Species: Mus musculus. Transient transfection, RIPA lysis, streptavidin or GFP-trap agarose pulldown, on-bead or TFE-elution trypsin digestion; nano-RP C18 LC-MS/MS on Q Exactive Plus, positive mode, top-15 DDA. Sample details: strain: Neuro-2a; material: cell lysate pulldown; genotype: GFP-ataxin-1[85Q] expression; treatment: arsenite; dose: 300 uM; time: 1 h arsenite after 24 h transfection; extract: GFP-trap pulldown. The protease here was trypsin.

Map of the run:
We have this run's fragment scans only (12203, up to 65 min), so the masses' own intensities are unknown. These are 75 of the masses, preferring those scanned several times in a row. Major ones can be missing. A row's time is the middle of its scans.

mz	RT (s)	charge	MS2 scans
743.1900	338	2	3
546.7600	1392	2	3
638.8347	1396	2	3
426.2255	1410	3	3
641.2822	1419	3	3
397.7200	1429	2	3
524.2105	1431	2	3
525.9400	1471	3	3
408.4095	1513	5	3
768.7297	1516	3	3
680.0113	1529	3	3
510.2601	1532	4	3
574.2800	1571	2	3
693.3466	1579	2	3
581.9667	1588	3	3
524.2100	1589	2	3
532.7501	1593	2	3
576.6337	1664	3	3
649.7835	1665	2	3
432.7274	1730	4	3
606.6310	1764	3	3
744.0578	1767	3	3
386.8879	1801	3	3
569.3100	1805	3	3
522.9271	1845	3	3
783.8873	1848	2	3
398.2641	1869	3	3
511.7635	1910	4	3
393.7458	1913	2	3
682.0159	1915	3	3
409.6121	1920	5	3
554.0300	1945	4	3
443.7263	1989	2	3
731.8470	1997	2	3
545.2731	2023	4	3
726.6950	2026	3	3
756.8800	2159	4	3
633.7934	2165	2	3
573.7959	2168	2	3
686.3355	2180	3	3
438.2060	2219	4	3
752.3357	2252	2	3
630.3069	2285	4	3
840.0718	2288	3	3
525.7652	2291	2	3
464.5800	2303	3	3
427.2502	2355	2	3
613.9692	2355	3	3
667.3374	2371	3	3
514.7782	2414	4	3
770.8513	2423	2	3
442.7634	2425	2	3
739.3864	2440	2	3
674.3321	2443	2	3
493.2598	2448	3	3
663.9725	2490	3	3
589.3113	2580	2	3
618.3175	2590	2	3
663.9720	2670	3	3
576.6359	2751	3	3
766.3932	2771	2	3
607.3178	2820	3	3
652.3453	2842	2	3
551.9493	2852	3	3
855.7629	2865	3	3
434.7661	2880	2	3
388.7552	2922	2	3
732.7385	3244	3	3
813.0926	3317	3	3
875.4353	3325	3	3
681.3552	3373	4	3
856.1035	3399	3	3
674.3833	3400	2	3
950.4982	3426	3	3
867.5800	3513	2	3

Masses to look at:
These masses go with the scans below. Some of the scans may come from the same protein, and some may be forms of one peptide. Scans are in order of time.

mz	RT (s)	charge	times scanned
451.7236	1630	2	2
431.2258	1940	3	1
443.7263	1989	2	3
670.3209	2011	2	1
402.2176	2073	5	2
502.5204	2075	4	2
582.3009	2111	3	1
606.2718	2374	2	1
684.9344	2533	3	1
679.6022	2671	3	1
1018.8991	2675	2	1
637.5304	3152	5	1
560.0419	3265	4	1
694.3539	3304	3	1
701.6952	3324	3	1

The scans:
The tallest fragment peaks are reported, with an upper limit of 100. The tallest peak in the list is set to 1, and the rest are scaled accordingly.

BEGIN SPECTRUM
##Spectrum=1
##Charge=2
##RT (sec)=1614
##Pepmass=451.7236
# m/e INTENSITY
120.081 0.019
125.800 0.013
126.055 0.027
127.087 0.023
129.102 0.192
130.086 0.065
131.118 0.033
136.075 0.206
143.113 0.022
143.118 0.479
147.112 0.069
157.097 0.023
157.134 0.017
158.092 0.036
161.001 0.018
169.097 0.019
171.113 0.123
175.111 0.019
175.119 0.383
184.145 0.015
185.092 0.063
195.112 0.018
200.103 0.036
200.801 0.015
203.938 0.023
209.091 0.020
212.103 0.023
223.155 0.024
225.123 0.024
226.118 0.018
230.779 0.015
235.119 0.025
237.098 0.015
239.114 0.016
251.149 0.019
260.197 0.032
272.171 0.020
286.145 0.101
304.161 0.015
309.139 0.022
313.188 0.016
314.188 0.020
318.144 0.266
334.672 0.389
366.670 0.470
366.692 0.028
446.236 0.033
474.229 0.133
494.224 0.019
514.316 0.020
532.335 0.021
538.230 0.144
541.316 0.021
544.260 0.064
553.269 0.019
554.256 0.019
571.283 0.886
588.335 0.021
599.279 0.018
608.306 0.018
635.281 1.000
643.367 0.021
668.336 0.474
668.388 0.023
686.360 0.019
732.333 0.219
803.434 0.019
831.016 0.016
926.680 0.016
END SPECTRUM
Matched peaks: a2 at 143.12; PS-CO internal at 157.10; y1-NH3 at 158.09; b2 at 171.11; y1 at 175.12; PS internal at 185.09; PP internal at 195.11; y5-CH4SO(2+) at 286.15; y2 at 304.16; y5-H2O(2+) at 309.14; y5(2+) at 318.14; y6-CH4SO(2+) at 334.67; y6(2+) at 366.67; y4-CH4SO at 474.23; y4 at 538.23; y5-CH4SO at 571.28; b6 at 599.28; y5 at 635.28; y6-CH4SO at 668.34; y6 at 732.33
Sequence: GLPPSM(ox)ER [very high, 99%]
From: RNA-binding motif protein, X chromosome (Rbmx, Q9WV02) (or a close relative)

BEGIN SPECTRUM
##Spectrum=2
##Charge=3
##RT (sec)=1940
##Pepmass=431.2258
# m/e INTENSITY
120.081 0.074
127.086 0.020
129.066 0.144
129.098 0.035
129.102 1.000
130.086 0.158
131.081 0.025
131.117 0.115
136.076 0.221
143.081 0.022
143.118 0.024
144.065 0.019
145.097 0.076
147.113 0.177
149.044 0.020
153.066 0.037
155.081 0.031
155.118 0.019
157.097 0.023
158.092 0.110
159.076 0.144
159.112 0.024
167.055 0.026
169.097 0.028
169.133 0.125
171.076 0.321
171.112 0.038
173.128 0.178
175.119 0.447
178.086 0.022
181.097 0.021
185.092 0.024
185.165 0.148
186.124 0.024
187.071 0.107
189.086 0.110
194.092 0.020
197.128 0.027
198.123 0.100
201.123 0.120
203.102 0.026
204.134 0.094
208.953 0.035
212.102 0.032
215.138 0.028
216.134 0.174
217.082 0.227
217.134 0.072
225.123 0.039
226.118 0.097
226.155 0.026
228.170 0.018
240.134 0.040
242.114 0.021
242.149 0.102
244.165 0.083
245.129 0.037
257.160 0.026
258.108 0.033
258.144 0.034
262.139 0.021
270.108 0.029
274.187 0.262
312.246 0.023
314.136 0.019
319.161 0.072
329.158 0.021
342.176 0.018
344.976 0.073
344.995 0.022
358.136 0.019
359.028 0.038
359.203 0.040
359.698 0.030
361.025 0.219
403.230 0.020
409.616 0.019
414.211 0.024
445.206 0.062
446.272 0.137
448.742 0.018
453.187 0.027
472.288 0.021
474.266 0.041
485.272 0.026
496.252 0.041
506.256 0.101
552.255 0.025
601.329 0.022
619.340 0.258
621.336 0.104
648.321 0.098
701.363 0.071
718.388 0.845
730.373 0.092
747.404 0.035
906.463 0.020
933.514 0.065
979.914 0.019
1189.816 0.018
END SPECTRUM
Matched peaks: imm F at 120.08; y1-NH3 at 158.09; y1 at 175.12; a2 at 189.09; b2 at 217.08; y2-NH3 at 257.16; DAA internal at 258.11; b3-H2O at 270.11; y2 at 274.19; y10(3+) at 359.20; y6(2+) at 359.70; y3 at 403.23; PFAE internal at 445.21; y4 at 474.27; y5 at 621.34; y6-NH3 at 701.36; y6 at 718.39; y8 at 933.51
Sequence: TDAASKPFAEVR [very high, 99%]
From: Peptidyl-prolyl cis-trans isomerase G (Ppig, A2AR02)

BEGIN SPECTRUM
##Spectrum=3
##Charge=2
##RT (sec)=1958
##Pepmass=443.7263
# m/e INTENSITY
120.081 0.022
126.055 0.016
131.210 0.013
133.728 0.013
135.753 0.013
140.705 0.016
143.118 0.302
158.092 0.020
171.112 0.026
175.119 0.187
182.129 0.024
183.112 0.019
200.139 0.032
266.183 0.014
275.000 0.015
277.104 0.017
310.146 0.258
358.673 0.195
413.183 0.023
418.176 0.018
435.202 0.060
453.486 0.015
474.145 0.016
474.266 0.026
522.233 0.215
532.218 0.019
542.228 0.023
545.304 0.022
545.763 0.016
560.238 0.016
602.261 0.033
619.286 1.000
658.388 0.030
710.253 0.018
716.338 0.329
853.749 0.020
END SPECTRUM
Relative to scan 1, the neutral mass is about 15.99 Da lighter. The peaks in common include scan 1's b2 and y1. Moved by the same mass, divided by the ion's charge: that scan's y4 to 522.23, y5 to 619.29, y5(2+) to 310.15, y6 to 716.34, y6(2+) to 358.67.
Matched peaks: a2 at 143.12; y1-NH3 at 158.09; b2 at 171.11; y1 at 175.12; y5(2+) at 310.15; y6(2+) at 358.67; PPSM internal at 413.18; y3-NH3 at 418.18; y3 at 435.20; y4 at 522.23; PPSME internal at 542.23; y5-NH3 at 602.26; y5 at 619.29; y6 at 716.34
Sequence: GLPPSMER [very high, 99%]
From: RNA-binding motif protein, X chromosome (Rbmx, Q9WV02) (or a close relative)

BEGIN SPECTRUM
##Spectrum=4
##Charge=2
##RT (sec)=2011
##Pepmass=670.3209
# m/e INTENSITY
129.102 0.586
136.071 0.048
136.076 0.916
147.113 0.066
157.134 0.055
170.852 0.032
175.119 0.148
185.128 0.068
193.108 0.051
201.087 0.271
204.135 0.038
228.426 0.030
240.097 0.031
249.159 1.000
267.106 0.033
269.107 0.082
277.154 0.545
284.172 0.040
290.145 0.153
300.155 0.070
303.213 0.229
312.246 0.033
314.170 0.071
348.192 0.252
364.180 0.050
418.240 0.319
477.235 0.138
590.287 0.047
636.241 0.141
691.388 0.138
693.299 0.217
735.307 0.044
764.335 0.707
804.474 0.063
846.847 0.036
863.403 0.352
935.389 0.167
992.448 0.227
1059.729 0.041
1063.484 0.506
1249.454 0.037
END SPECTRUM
Matched peaks: y1-H2O at 129.10; imm Y at 136.08; y1 at 147.11; LA-CO internal at 157.13; LA internal at 185.13; AE internal at 201.09; a2 at 249.16; b2 at 277.15; AEV internal at 300.16; y2 at 303.21; LAE internal at 314.17; b3 at 348.19; y3 at 418.24; b4 at 477.24; y5 at 590.29; y6 at 693.30; y7 at 764.34; y8 at 863.40; y9 at 992.45; y10 at 1063.48
Sequence: YLAEVACGDDRK [very high, 99%]
From: 14-3-3 protein theta (Ywhaq, P68254)

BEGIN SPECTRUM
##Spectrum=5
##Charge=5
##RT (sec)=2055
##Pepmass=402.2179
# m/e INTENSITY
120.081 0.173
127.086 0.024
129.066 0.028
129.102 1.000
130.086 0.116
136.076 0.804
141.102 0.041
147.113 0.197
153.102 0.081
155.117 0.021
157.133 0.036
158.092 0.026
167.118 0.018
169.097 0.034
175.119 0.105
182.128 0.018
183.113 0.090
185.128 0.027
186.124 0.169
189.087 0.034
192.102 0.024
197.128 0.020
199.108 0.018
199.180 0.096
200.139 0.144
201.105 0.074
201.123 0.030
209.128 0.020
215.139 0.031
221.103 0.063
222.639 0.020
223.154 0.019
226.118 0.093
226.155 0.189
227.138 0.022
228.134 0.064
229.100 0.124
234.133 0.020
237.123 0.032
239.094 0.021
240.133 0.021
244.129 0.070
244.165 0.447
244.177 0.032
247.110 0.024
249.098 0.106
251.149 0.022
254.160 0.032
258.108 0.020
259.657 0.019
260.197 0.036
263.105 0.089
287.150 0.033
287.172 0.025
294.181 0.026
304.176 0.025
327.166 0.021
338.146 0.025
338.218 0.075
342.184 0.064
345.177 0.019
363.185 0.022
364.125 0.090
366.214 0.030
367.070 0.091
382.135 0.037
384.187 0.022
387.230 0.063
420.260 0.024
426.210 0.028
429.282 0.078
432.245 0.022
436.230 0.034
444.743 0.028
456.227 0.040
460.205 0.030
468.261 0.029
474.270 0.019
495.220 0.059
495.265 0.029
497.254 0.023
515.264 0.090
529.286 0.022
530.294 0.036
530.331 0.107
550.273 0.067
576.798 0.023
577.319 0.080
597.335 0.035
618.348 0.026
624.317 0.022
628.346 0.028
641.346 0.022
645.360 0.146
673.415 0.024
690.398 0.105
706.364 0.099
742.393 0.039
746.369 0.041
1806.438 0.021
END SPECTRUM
Matched peaks: y1-H2O at 129.10; y1-NH3 at 130.09; imm Y at 136.08; y1 at 147.11; y2-H2O at 226.16; y2-NH3 at 227.14; y2 at 244.17; b3 at 287.17; TDK-H2O internal at 327.17; PMI internal at 342.18; TDK internal at 345.18; b7-NH3(2+) at 363.19; b4-H2O at 366.21; y7(2+) at 387.23; y4 at 429.28; y8-NH3(2+) at 436.23; y8(2+) at 444.74; PMIN internal at 456.23; TDKD internal at 460.21; y9(2+) at 495.27; b5-H2O at 497.25; b5 at 515.26; y5 at 530.33; y10(2+) at 576.80; b6 at 628.35; y6 at 645.36; b7 at 742.39
Sequence: TGKPMINLYTDKDTGKPK [very high, 99%]
From: TAF15 RNA polymerase II, TATA box binding protein (TBP)-associated factor (Taf15, Q8BQ46)

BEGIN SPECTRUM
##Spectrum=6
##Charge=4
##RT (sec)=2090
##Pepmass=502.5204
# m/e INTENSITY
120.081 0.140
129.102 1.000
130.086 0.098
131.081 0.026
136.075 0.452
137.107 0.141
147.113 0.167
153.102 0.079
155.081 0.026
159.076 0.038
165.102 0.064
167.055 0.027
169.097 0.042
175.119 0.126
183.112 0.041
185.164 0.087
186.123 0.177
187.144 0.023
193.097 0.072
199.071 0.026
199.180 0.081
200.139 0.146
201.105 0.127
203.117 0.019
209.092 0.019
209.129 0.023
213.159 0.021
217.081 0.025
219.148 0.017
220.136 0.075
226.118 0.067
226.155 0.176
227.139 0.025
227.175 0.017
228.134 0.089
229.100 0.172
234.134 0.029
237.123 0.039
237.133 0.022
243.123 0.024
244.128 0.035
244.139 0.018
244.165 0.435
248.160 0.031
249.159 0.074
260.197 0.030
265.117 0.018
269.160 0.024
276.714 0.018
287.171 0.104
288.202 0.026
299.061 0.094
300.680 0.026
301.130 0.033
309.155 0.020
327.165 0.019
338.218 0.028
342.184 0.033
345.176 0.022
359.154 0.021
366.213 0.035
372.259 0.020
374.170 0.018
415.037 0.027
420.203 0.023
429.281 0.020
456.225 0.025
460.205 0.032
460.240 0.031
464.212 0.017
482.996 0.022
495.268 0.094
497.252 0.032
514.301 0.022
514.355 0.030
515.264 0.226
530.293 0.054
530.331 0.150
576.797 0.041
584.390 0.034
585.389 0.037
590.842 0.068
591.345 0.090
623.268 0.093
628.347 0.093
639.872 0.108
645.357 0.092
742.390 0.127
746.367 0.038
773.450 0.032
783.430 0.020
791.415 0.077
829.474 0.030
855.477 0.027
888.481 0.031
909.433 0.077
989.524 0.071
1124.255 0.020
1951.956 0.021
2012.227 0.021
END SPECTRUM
Same neutral mass as scan 5, in a different charge state. The peaks in common include that scan's b7, y1, y2, y4, y5, y6, y9(2+) and y10(2+).
Matched peaks: y1-H2O at 129.10; y1-NH3 at 130.09; a2 at 131.08; imm Y at 136.08; y1 at 147.11; b2 at 159.08; y2-H2O at 226.16; y2-NH3 at 227.14; y2 at 244.17; b3-H2O at 269.16; b3 at 287.17; TDK-H2O internal at 327.17; PMI internal at 342.18; TDK internal at 345.18; DKD internal at 359.15; b4-H2O at 366.21; y3 at 372.26; y4 at 429.28; PMIN internal at 456.23; TDKD internal at 460.21; y9(2+) at 495.27; b5-H2O at 497.25; b5 at 515.26; y5 at 530.33; y10(2+) at 576.80; b6 at 628.35; y6 at 645.36; b7 at 742.39; y7 at 773.45; b8 at 855.48; y8 at 888.48; y9 at 989.52
Sequence: TGKPMINLYTDKDTGKPK [very high, 99%]
From: TAF15 RNA polymerase II, TATA box binding protein (TBP)-associated factor (Taf15, Q8BQ46)

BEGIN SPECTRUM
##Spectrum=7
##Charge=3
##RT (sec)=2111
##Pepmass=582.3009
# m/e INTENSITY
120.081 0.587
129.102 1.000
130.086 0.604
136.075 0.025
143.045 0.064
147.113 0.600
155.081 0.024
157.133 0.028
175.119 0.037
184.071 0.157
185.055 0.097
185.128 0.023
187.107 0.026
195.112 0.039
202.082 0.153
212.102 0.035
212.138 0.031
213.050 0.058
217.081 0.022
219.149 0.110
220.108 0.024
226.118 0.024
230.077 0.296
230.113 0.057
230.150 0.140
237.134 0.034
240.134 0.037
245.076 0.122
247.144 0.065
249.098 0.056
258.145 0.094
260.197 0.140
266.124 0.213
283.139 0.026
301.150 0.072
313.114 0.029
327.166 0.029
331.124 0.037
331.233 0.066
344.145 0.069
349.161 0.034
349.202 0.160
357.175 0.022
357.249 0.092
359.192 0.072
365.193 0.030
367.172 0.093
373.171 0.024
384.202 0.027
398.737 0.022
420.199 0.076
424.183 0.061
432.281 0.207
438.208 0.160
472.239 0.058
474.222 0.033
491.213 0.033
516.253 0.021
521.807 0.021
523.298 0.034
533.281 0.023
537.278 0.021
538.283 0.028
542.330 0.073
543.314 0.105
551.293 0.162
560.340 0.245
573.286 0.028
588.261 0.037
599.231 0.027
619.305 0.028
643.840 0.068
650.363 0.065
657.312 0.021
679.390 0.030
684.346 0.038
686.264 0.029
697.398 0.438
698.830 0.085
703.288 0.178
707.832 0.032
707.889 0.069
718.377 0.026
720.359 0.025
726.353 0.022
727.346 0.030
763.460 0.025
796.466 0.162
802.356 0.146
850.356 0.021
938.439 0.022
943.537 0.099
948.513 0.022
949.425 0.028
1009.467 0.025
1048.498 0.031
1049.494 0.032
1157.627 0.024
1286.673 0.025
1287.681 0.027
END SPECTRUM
Matched peaks: imm F at 120.08; y1-H2O at 129.10; y1-NH3 at 130.09; y1 at 147.11; AI-CO internal at 157.13; AI internal at 185.13; a2 at 202.08; TK-H2O internal at 212.14; b2-NH3 at 213.05; DT internal at 217.08; VF-CO internal at 219.15; b2 at 230.08; b4(2+) at 230.11; TK internal at 230.15; VH internal at 237.13; KE-H2O internal at 240.13; ED internal at 245.08; VF internal at 247.14; KE internal at 258.15; y2 at 260.20; HQ internal at 266.12; QTA-H2O internal at 283.14; QTA internal at 301.15; b3-H2O at 313.11; b3 at 331.12; y3 at 331.23; EDV internal at 344.15; HQT-H2O internal at 349.16; y6(2+) at 349.20; TKE internal at 359.19; VHQ internal at 365.19; HQT internal at 367.17; KED internal at 373.17; FVH internal at 384.20; y7(2+) at 398.74; y4 at 432.28; HQTA internal at 438.21; KEDV internal at 472.24; DTKE internal at 474.22; EDVF internal at 491.21; y9(2+) at 521.81; y5-H2O at 542.33; y5-NH3 at 543.31; y5 at 560.34; b5 at 588.26; y11(2+) at 643.84; b11(2+) at 657.31; y6-H2O at 679.39; b6-NH3 at 686.26; y6 at 697.40; b12-H2O(2+) at 698.83; b6 at 703.29; b12(2+) at 707.83; y12(2+) at 707.89; y7 at 796.47; b7 at 802.36; y8 at 943.54; b8 at 949.43; b9 at 1048.50; b9+i at 1049.49; y10 at 1157.63; y11 at 1286.67; y11+i at 1287.68
Sequence: NDTKEDVFVHQTAIK [very high, 99%]
From: Y-box-binding protein 1 (Ybx1, P62960) (or a close relative)

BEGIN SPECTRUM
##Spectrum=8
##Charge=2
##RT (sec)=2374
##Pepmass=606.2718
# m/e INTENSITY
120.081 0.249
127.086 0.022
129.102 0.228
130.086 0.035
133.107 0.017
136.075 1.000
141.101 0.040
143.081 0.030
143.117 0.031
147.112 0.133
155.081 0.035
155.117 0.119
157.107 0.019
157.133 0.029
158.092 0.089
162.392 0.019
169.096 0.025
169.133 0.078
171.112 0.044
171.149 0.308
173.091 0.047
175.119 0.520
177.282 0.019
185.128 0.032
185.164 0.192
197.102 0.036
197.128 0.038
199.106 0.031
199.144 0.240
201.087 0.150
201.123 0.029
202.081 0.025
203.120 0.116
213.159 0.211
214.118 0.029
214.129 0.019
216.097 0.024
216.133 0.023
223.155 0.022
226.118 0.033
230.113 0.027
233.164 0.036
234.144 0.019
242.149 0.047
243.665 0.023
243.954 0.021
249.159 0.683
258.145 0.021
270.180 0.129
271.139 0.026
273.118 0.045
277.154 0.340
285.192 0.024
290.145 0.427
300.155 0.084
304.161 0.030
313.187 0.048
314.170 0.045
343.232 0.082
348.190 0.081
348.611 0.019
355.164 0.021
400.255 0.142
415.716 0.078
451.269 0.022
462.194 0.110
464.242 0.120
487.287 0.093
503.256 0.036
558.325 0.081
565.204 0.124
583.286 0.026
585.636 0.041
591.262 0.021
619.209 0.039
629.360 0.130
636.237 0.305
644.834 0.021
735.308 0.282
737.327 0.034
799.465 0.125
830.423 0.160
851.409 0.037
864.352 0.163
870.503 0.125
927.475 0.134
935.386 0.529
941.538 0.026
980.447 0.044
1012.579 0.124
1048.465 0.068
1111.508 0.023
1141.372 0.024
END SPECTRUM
Against scan 4, this peptide measures about 128.10 Da lighter. The peaks in common include scan 4's b2 and b3. Shifted by that mass: scan 4's y2 to 175.12 (y1 here), y3 to 290.15 (y2 here), y5 to 462.19 (y4 here), y6 to 565.20 (y5 here), y7 to 636.24 (y6 here).
Matched peaks: imm Y at 136.08; VA-CO internal at 143.12; y1-H2O at 157.11; LA-CO internal at 157.13; y1-NH3 at 158.09; VA internal at 171.11; AE-CO internal at 173.09; y1 at 175.12; LA internal at 185.13; AE internal at 201.09; a2 at 249.16; y2-NH3 at 273.12; b2 at 277.15; y2 at 290.15; AEV internal at 300.16; LAE internal at 314.17; b3 at 348.19; y4 at 462.19; y5 at 565.20; y6-NH3 at 619.21; y6 at 636.24; y7 at 735.31; y8 at 864.35; y9 at 935.39; y10 at 1048.47
Sequence: YLAEVACGDDR [very high, 99%]
From: 14-3-3 protein theta (Ywhaq, P68254)

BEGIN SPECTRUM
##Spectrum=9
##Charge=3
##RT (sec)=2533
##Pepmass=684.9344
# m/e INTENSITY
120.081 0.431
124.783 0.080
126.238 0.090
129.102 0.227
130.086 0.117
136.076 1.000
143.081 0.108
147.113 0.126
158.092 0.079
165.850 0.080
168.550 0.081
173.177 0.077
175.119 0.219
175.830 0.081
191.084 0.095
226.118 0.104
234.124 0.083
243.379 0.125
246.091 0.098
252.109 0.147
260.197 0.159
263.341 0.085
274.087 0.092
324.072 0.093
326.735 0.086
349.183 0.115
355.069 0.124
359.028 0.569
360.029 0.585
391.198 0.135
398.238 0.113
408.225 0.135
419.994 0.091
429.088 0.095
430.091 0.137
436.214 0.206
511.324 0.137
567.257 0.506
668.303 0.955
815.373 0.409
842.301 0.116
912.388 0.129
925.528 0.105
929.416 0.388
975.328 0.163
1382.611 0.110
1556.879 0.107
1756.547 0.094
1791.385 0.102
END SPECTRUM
Matched peaks: imm F at 120.08; imm Y at 136.08; y1-NH3 at 158.09; y1 at 175.12; MN internal at 246.09; b3 at 252.11; y3 at 349.18; y4 at 436.21; y5 at 567.26; y6 at 668.30; y7 at 815.37; b9-CH4SO at 842.30; y8-NH3 at 912.39; y8 at 929.42; b10-H2O at 975.33
Sequence: GGHM(ox)DDGGYSMNFTMSSSR [high, 85%]; else anything else [very low, 15%]
From: RNA-binding motif protein, X chromosome (Rbmx, Q9WV02)

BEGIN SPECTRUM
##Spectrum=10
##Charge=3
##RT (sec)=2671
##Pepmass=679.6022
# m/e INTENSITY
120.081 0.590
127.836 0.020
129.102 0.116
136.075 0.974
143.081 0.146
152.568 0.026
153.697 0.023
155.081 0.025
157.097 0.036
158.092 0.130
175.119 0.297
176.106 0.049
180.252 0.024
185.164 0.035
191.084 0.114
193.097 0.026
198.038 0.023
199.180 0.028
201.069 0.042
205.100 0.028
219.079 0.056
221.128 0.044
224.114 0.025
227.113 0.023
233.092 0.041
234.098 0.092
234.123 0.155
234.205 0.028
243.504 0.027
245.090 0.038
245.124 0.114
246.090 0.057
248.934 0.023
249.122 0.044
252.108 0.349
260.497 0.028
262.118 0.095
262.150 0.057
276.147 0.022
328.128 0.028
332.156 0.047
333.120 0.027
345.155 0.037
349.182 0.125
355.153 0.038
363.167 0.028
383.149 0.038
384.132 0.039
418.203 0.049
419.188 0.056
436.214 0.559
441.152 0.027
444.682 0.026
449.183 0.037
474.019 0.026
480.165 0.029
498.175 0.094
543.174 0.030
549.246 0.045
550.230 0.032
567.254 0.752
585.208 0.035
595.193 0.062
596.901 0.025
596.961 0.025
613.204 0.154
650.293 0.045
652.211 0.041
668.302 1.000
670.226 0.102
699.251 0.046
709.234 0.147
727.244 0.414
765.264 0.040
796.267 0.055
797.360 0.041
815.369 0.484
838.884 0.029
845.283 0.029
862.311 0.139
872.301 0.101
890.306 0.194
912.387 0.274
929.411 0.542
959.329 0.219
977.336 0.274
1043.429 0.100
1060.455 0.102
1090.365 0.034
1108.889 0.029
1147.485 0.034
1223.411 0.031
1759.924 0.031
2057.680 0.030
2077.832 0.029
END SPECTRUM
Against scan 9, the neutral mass is about 16.00 Da lighter. The peaks in common include scan 9's b3, y1, y3, y4, y5, y6, y7 and y8.
Matched peaks: imm F at 120.08; imm Y at 136.08; y1-NH3 at 158.09; y1 at 175.12; SM-CO internal at 191.08; SM-H2O internal at 201.07; SM internal at 219.08; FT-CO internal at 221.13; a3 at 224.11; b3-H2O at 234.10; NF-CO internal at 234.12; y2-NH3 at 245.12; MN internal at 246.09; FT internal at 249.12; b3 at 252.11; NF internal at 262.12; y2 at 262.15; y3-NH3 at 332.16; SMN internal at 333.12; NFT-H2O internal at 345.16; y3 at 349.18; a4 at 355.15; NFT internal at 363.17; b4 at 383.15; HMD internal at 384.13; y4-H2O at 418.20; y4-NH3 at 419.19; y4 at 436.21; GHMD internal at 441.15; b5-H2O at 480.17; b5 at 498.18; y5-H2O at 549.25; y5-NH3 at 550.23; y5 at 567.25; a6 at 585.21; b6-H2O at 595.19; b6 at 613.20; y6-H2O at 650.29; b7-H2O at 652.21; y6 at 668.30; b7 at 670.23; a8 at 699.25; b8-H2O at 709.23; b8 at 727.24; y7-H2O at 797.36; y7 at 815.37; a9 at 862.31; b9-H2O at 872.30; b9 at 890.31; y8-NH3 at 912.39; y8 at 929.41; b10-H2O at 959.33; b10 at 977.34; y9-NH3 at 1043.43; y9 at 1060.46; b11-H2O at 1090.37; y10 at 1147.49
Sequence: GGHMDDGGYSMNFTMSSSR [very high, 99%]
From: RNA-binding motif protein, X chromosome (Rbmx, Q9WV02)

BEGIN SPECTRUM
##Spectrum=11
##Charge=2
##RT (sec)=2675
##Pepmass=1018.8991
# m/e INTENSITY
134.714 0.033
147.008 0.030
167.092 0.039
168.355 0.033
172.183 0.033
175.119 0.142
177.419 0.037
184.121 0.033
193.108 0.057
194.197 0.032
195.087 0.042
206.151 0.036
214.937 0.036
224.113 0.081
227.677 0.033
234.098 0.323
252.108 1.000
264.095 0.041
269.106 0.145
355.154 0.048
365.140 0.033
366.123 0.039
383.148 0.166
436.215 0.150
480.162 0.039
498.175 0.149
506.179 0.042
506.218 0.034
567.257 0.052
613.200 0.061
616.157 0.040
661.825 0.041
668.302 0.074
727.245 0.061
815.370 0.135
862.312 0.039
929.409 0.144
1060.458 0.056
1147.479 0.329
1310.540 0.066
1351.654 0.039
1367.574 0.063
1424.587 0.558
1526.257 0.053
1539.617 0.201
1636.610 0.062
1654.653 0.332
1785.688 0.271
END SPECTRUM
Same neutral mass as scan 10, in a different charge state and at about the same time. The peaks in common include that scan's y1, y4, y5, y6, y7, y8, y9 and y10.
Matched peaks: GH-CO internal at 167.09; y1 at 175.12; GH internal at 195.09; a3 at 224.11; b3-H2O at 234.10; b3 at 252.11; HM internal at 269.11; a4 at 355.15; b4-H2O at 365.14; b4 at 383.15; y4 at 436.22; b5-H2O at 480.16; b5 at 498.18; y5 at 567.26; b6 at 613.20; y6 at 668.30; b8 at 727.25; y7 at 815.37; y8 at 929.41; y9 at 1060.46; y10 at 1147.48; y11 at 1310.54; y12 at 1367.57; y13 at 1424.59; y14 at 1539.62; y15-H2O at 1636.61; y15 at 1654.65; y16 at 1785.69
Sequence: GGHMDDGGYSMNFTMSSSR [very high, 99%]
From: RNA-binding motif protein, X chromosome (Rbmx, Q9WV02)

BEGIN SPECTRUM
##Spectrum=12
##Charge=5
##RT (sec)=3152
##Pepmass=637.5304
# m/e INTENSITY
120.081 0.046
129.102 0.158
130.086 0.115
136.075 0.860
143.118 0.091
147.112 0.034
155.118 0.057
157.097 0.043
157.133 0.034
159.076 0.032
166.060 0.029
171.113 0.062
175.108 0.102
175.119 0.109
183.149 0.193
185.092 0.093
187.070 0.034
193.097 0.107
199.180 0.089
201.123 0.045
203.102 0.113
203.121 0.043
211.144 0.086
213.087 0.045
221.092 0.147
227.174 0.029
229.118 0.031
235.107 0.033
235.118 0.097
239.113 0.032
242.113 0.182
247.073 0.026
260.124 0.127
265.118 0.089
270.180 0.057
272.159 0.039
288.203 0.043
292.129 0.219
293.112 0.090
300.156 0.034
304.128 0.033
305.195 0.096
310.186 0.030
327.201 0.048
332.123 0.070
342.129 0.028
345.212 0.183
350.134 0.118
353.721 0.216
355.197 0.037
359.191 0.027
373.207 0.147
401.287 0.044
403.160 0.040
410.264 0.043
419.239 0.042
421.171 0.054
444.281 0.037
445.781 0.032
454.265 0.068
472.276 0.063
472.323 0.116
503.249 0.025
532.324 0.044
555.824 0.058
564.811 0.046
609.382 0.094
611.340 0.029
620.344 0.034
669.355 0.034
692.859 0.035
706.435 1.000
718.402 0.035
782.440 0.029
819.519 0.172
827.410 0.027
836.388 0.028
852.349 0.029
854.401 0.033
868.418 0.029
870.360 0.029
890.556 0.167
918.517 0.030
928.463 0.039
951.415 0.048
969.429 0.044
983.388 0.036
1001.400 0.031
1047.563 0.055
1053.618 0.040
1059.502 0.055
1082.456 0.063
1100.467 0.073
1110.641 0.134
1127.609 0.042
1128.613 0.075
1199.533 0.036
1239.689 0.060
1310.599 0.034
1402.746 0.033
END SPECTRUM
Matched peaks: GV-CO internal at 129.10; imm Y at 136.08; GI-CO internal at 143.12; GV internal at 157.10; TG internal at 159.08; GI internal at 171.11; a2 at 175.11; y1 at 175.12; PI-CO internal at 183.15; b2-H2O at 185.09; EG internal at 187.07; GY-CO internal at 193.10; IL-CO internal at 199.18; VT internal at 201.12; b2 at 203.10; PI internal at 211.14; GY internal at 221.09; IL internal at 227.17; YA internal at 235.11; PH internal at 235.12; TH internal at 239.11; b3-H2O at 242.11; MD internal at 247.07; b3 at 260.12; YE-CO internal at 265.12; GIV internal at 270.18; TGI internal at 272.16; y2 at 288.20; GYA internal at 292.13; YE internal at 293.11; y5(2+) at 305.20; YEG-H2O internal at 332.12; a4 at 345.21; YEG internal at 350.13; y6(2+) at 353.72; b4-H2O at 355.20; b4 at 373.21; y3 at 401.29; y7(2+) at 410.26; ALPH internal at 419.24; EGYA internal at 421.17; a5 at 444.28; y8(2+) at 445.78; b5-H2O at 454.27; b5 at 472.28; y4 at 472.32; PIYE internal at 503.25; PHAIL internal at 532.32; y10(2+) at 555.82; y5 at 609.38; y11-H2O(2+) at 611.34; y11(2+) at 620.34; y6 at 706.44; y7 at 819.52; y8 at 890.56; y9 at 1053.62; y10 at 1110.64; y11 at 1239.69; y12 at 1402.75
Sequence: TTGIVMDSGDGVTHTVPIYEGYALPHAILR [very high, 99%]
From: Actin, cytoplasmic 2 (Actg1, P63260) (or a close relative)

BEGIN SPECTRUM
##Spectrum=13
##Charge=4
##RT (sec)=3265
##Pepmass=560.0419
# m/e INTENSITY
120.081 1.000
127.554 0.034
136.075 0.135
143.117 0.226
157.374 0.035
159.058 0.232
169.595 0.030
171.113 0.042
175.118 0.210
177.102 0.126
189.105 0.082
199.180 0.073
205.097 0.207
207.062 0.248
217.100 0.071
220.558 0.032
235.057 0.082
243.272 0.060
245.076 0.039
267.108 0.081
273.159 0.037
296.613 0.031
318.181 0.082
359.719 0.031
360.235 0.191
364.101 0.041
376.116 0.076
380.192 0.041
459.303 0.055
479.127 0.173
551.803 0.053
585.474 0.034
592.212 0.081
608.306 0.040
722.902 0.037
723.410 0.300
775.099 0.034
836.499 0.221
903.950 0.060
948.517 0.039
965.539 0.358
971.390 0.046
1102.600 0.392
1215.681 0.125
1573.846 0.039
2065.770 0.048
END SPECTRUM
Matched peaks: imm F at 120.08; imm Y at 136.08; GI-CO internal at 143.12; GI internal at 171.11; y1 at 175.12; a2 at 177.10; IC-CO internal at 189.11; b2 at 205.10; CM-CO internal at 207.06; IC internal at 217.10; CM internal at 235.06; ED internal at 245.08; HE internal at 267.11; b3 at 318.18; y3 at 360.24; CME internal at 364.10; MED internal at 376.12; IHE internal at 380.19; y4 at 459.30; CMED internal at 479.13; y9(2+) at 551.80; y6 at 723.41; y7 at 836.50; y15(2+) at 903.95; y8-NH3 at 948.52; y8 at 965.54; y9 at 1102.60; y10 at 1215.68
Sequence: FGIICMEDLIHEIYTVGKR [very high, 99%]
From: Large ribosomal subunit protein uL30 (Rpl7, P14148)

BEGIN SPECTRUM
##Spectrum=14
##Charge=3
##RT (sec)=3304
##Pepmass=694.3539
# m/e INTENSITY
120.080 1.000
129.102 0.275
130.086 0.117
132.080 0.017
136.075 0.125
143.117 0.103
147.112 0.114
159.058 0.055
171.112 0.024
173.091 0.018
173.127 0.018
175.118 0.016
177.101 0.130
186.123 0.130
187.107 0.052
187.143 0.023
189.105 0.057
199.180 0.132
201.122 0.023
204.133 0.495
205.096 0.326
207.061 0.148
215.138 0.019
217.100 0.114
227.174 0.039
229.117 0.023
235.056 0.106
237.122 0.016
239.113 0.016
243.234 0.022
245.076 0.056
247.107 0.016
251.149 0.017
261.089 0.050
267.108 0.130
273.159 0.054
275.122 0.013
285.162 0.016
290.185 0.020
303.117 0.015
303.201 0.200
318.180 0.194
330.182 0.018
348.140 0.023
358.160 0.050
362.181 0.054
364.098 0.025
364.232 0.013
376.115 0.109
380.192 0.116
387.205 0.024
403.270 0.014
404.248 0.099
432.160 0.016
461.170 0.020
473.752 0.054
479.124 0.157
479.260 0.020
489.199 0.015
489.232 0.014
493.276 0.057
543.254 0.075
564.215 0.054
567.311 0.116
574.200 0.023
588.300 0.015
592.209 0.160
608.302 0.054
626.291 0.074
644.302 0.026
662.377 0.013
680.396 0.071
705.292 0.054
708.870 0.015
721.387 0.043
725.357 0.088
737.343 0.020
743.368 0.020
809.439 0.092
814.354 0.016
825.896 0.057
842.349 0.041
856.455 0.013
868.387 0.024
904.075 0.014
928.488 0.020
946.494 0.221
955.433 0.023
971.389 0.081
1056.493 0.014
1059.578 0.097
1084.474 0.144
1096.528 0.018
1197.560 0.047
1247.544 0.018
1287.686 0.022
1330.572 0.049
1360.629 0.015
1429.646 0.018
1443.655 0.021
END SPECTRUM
Compared with scan 13, this peptide measures about 156.10 Da lighter. Shared peaks include scan 13's b2 and b3. Shifted by that mass: that scan's y3 to 204.13 (y2 here), y4 to 303.20 (y3 here), y6 to 567.31 (y5 here), y7 to 680.40 (y6 here), y8 to 809.44 (y7 here).
Matched peaks: imm F at 120.08; y1-H2O at 129.10; y1-NH3 at 130.09; imm Y at 136.08; GI-CO internal at 143.12; y1 at 147.11; GI internal at 171.11; TV-CO internal at 173.13; a2 at 177.10; y2-H2O at 186.12; y2-NH3 at 187.11; IC-CO internal at 189.11; II-CO internal at 199.18; TV internal at 201.12; y2 at 204.13; b2 at 205.10; CM-CO internal at 207.06; IC internal at 217.10; II internal at 227.17; DL internal at 229.12; CM internal at 235.06; HE-CO internal at 239.11; ED internal at 245.08; IH internal at 251.15; ME internal at 261.09; HE internal at 267.11; a3 at 290.19; y3 at 303.20; b3 at 318.18; IIC internal at 330.18; ICM internal at 348.14; EDL internal at 358.16; IHE-H2O internal at 362.18; CME internal at 364.10; LIH internal at 364.23; MED internal at 376.12; IHE internal at 380.19; GIIC internal at 387.21; y4 at 404.25; y8(2+) at 473.75; CMED internal at 479.12; DLIH internal at 479.26; MEDL internal at 489.20; LIHE internal at 493.28; HEIY internal at 543.25; y5 at 567.31; y6 at 680.40; y12(2+) at 708.87; y7 at 809.44; y14(2+) at 825.90; y8-H2O at 928.49; y8 at 946.49; y9 at 1059.58; y11 at 1287.69
Sequence: FGIICMEDLIHEIYTVGK [very high, 99%]
From: Large ribosomal subunit protein uL30 (Rpl7, P14148)

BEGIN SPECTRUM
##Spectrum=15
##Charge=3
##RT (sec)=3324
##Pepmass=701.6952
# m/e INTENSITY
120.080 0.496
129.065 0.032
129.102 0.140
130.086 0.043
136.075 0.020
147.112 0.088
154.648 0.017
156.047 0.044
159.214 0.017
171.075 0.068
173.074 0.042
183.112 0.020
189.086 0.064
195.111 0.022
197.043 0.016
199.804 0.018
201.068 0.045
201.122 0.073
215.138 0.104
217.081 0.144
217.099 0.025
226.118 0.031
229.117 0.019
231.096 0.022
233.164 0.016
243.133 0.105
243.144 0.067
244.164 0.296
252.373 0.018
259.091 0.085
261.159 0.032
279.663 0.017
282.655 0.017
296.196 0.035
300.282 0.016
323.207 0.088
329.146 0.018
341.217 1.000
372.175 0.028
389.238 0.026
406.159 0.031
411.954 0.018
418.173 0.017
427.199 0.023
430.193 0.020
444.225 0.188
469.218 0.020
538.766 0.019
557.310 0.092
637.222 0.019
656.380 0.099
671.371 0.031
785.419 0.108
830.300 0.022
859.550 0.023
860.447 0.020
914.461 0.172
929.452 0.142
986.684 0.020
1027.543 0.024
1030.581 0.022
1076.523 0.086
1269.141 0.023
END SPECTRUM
Matched peaks: imm F at 120.08; y1-H2O at 129.10; y1-NH3 at 130.09; y1 at 147.11; CP-CO internal at 173.07; a2 at 189.09; PP internal at 195.11; CP internal at 201.07; EV-CO internal at 201.12; IE-CO internal at 215.14; b2 at 217.08; LC internal at 217.10; EV internal at 229.12; EE-CO internal at 231.10; FL-CO internal at 233.16; IE internal at 243.13; NK internal at 243.14; y2 at 244.16; EE internal at 259.09; FL internal at 261.16; y3-H2O at 323.21; DVN internal at 329.15; y3 at 341.22; IEE internal at 372.18; EEF internal at 406.16; y4-NH3 at 427.20; b4 at 430.19; y4 at 444.23; b9(2+) at 538.77; y5 at 557.31; y6 at 656.38; b6 at 671.37; y7 at 785.42; y8 at 914.46; b8 at 929.45; y9 at 1027.54; b9 at 1076.52
Sequence: TDVNKIEEFLEEVLCPPK [very high, 99%]
From: Chloride intracellular channel protein 4 (Clic4, Q9QYB1)

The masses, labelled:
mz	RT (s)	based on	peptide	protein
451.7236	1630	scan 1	GLPPSM(ox)ER	Rbmx (or a close relative)
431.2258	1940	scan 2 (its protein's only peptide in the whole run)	TDAASKPFAEVR	Ppig (rests on one peptide)
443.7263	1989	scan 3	GLPPSMER	Rbmx (or a close relative)
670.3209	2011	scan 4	YLAEVACGDDRK	Ywhaq
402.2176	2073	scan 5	TGKPMINLYTDKDTGKPK	Taf15
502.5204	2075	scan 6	TGKPMINLYTDKDTGKPK	Taf15
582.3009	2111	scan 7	NDTKEDVFVHQTAIK	Ybx1 (or a close relative)
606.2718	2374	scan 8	YLAEVACGDDR	Ywhaq
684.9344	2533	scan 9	GGHM(ox)DDGGYSMNFTMSSSR	Rbmx
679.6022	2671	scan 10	GGHMDDGGYSMNFTMSSSR	Rbmx
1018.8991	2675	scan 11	GGHMDDGGYSMNFTMSSSR	Rbmx
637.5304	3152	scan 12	TTGIVMDSGDGVTHTVPIYEGYALPHAILR	Actg1 (or a close relative)
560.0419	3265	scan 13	FGIICMEDLIHEIYTVGKR	Rpl7
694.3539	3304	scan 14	FGIICMEDLIHEIYTVGK	Rpl7
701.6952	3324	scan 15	TDVNKIEEFLEEVLCPPK	Clic4

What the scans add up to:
- Scans 1, 3, 9, 10 and 11: 2 peptides of RNA-binding motif protein, X chromosome (Rbmx, Q9WV02). These scans cover residues 126-144 and 348-355 of its 391 residues. 1 of the peptides could also come from a close relative.
- Scans 4 and 8: 2 peptides of 14-3-3 protein theta (Ywhaq, P68254). These scans cover residues 128-139 of its 245 residues.
- Scans 13 and 14: 2 peptides of Large ribosomal subunit protein uL30 (Rpl7, P14148). These scans cover residues 204-222 of its 270 residues.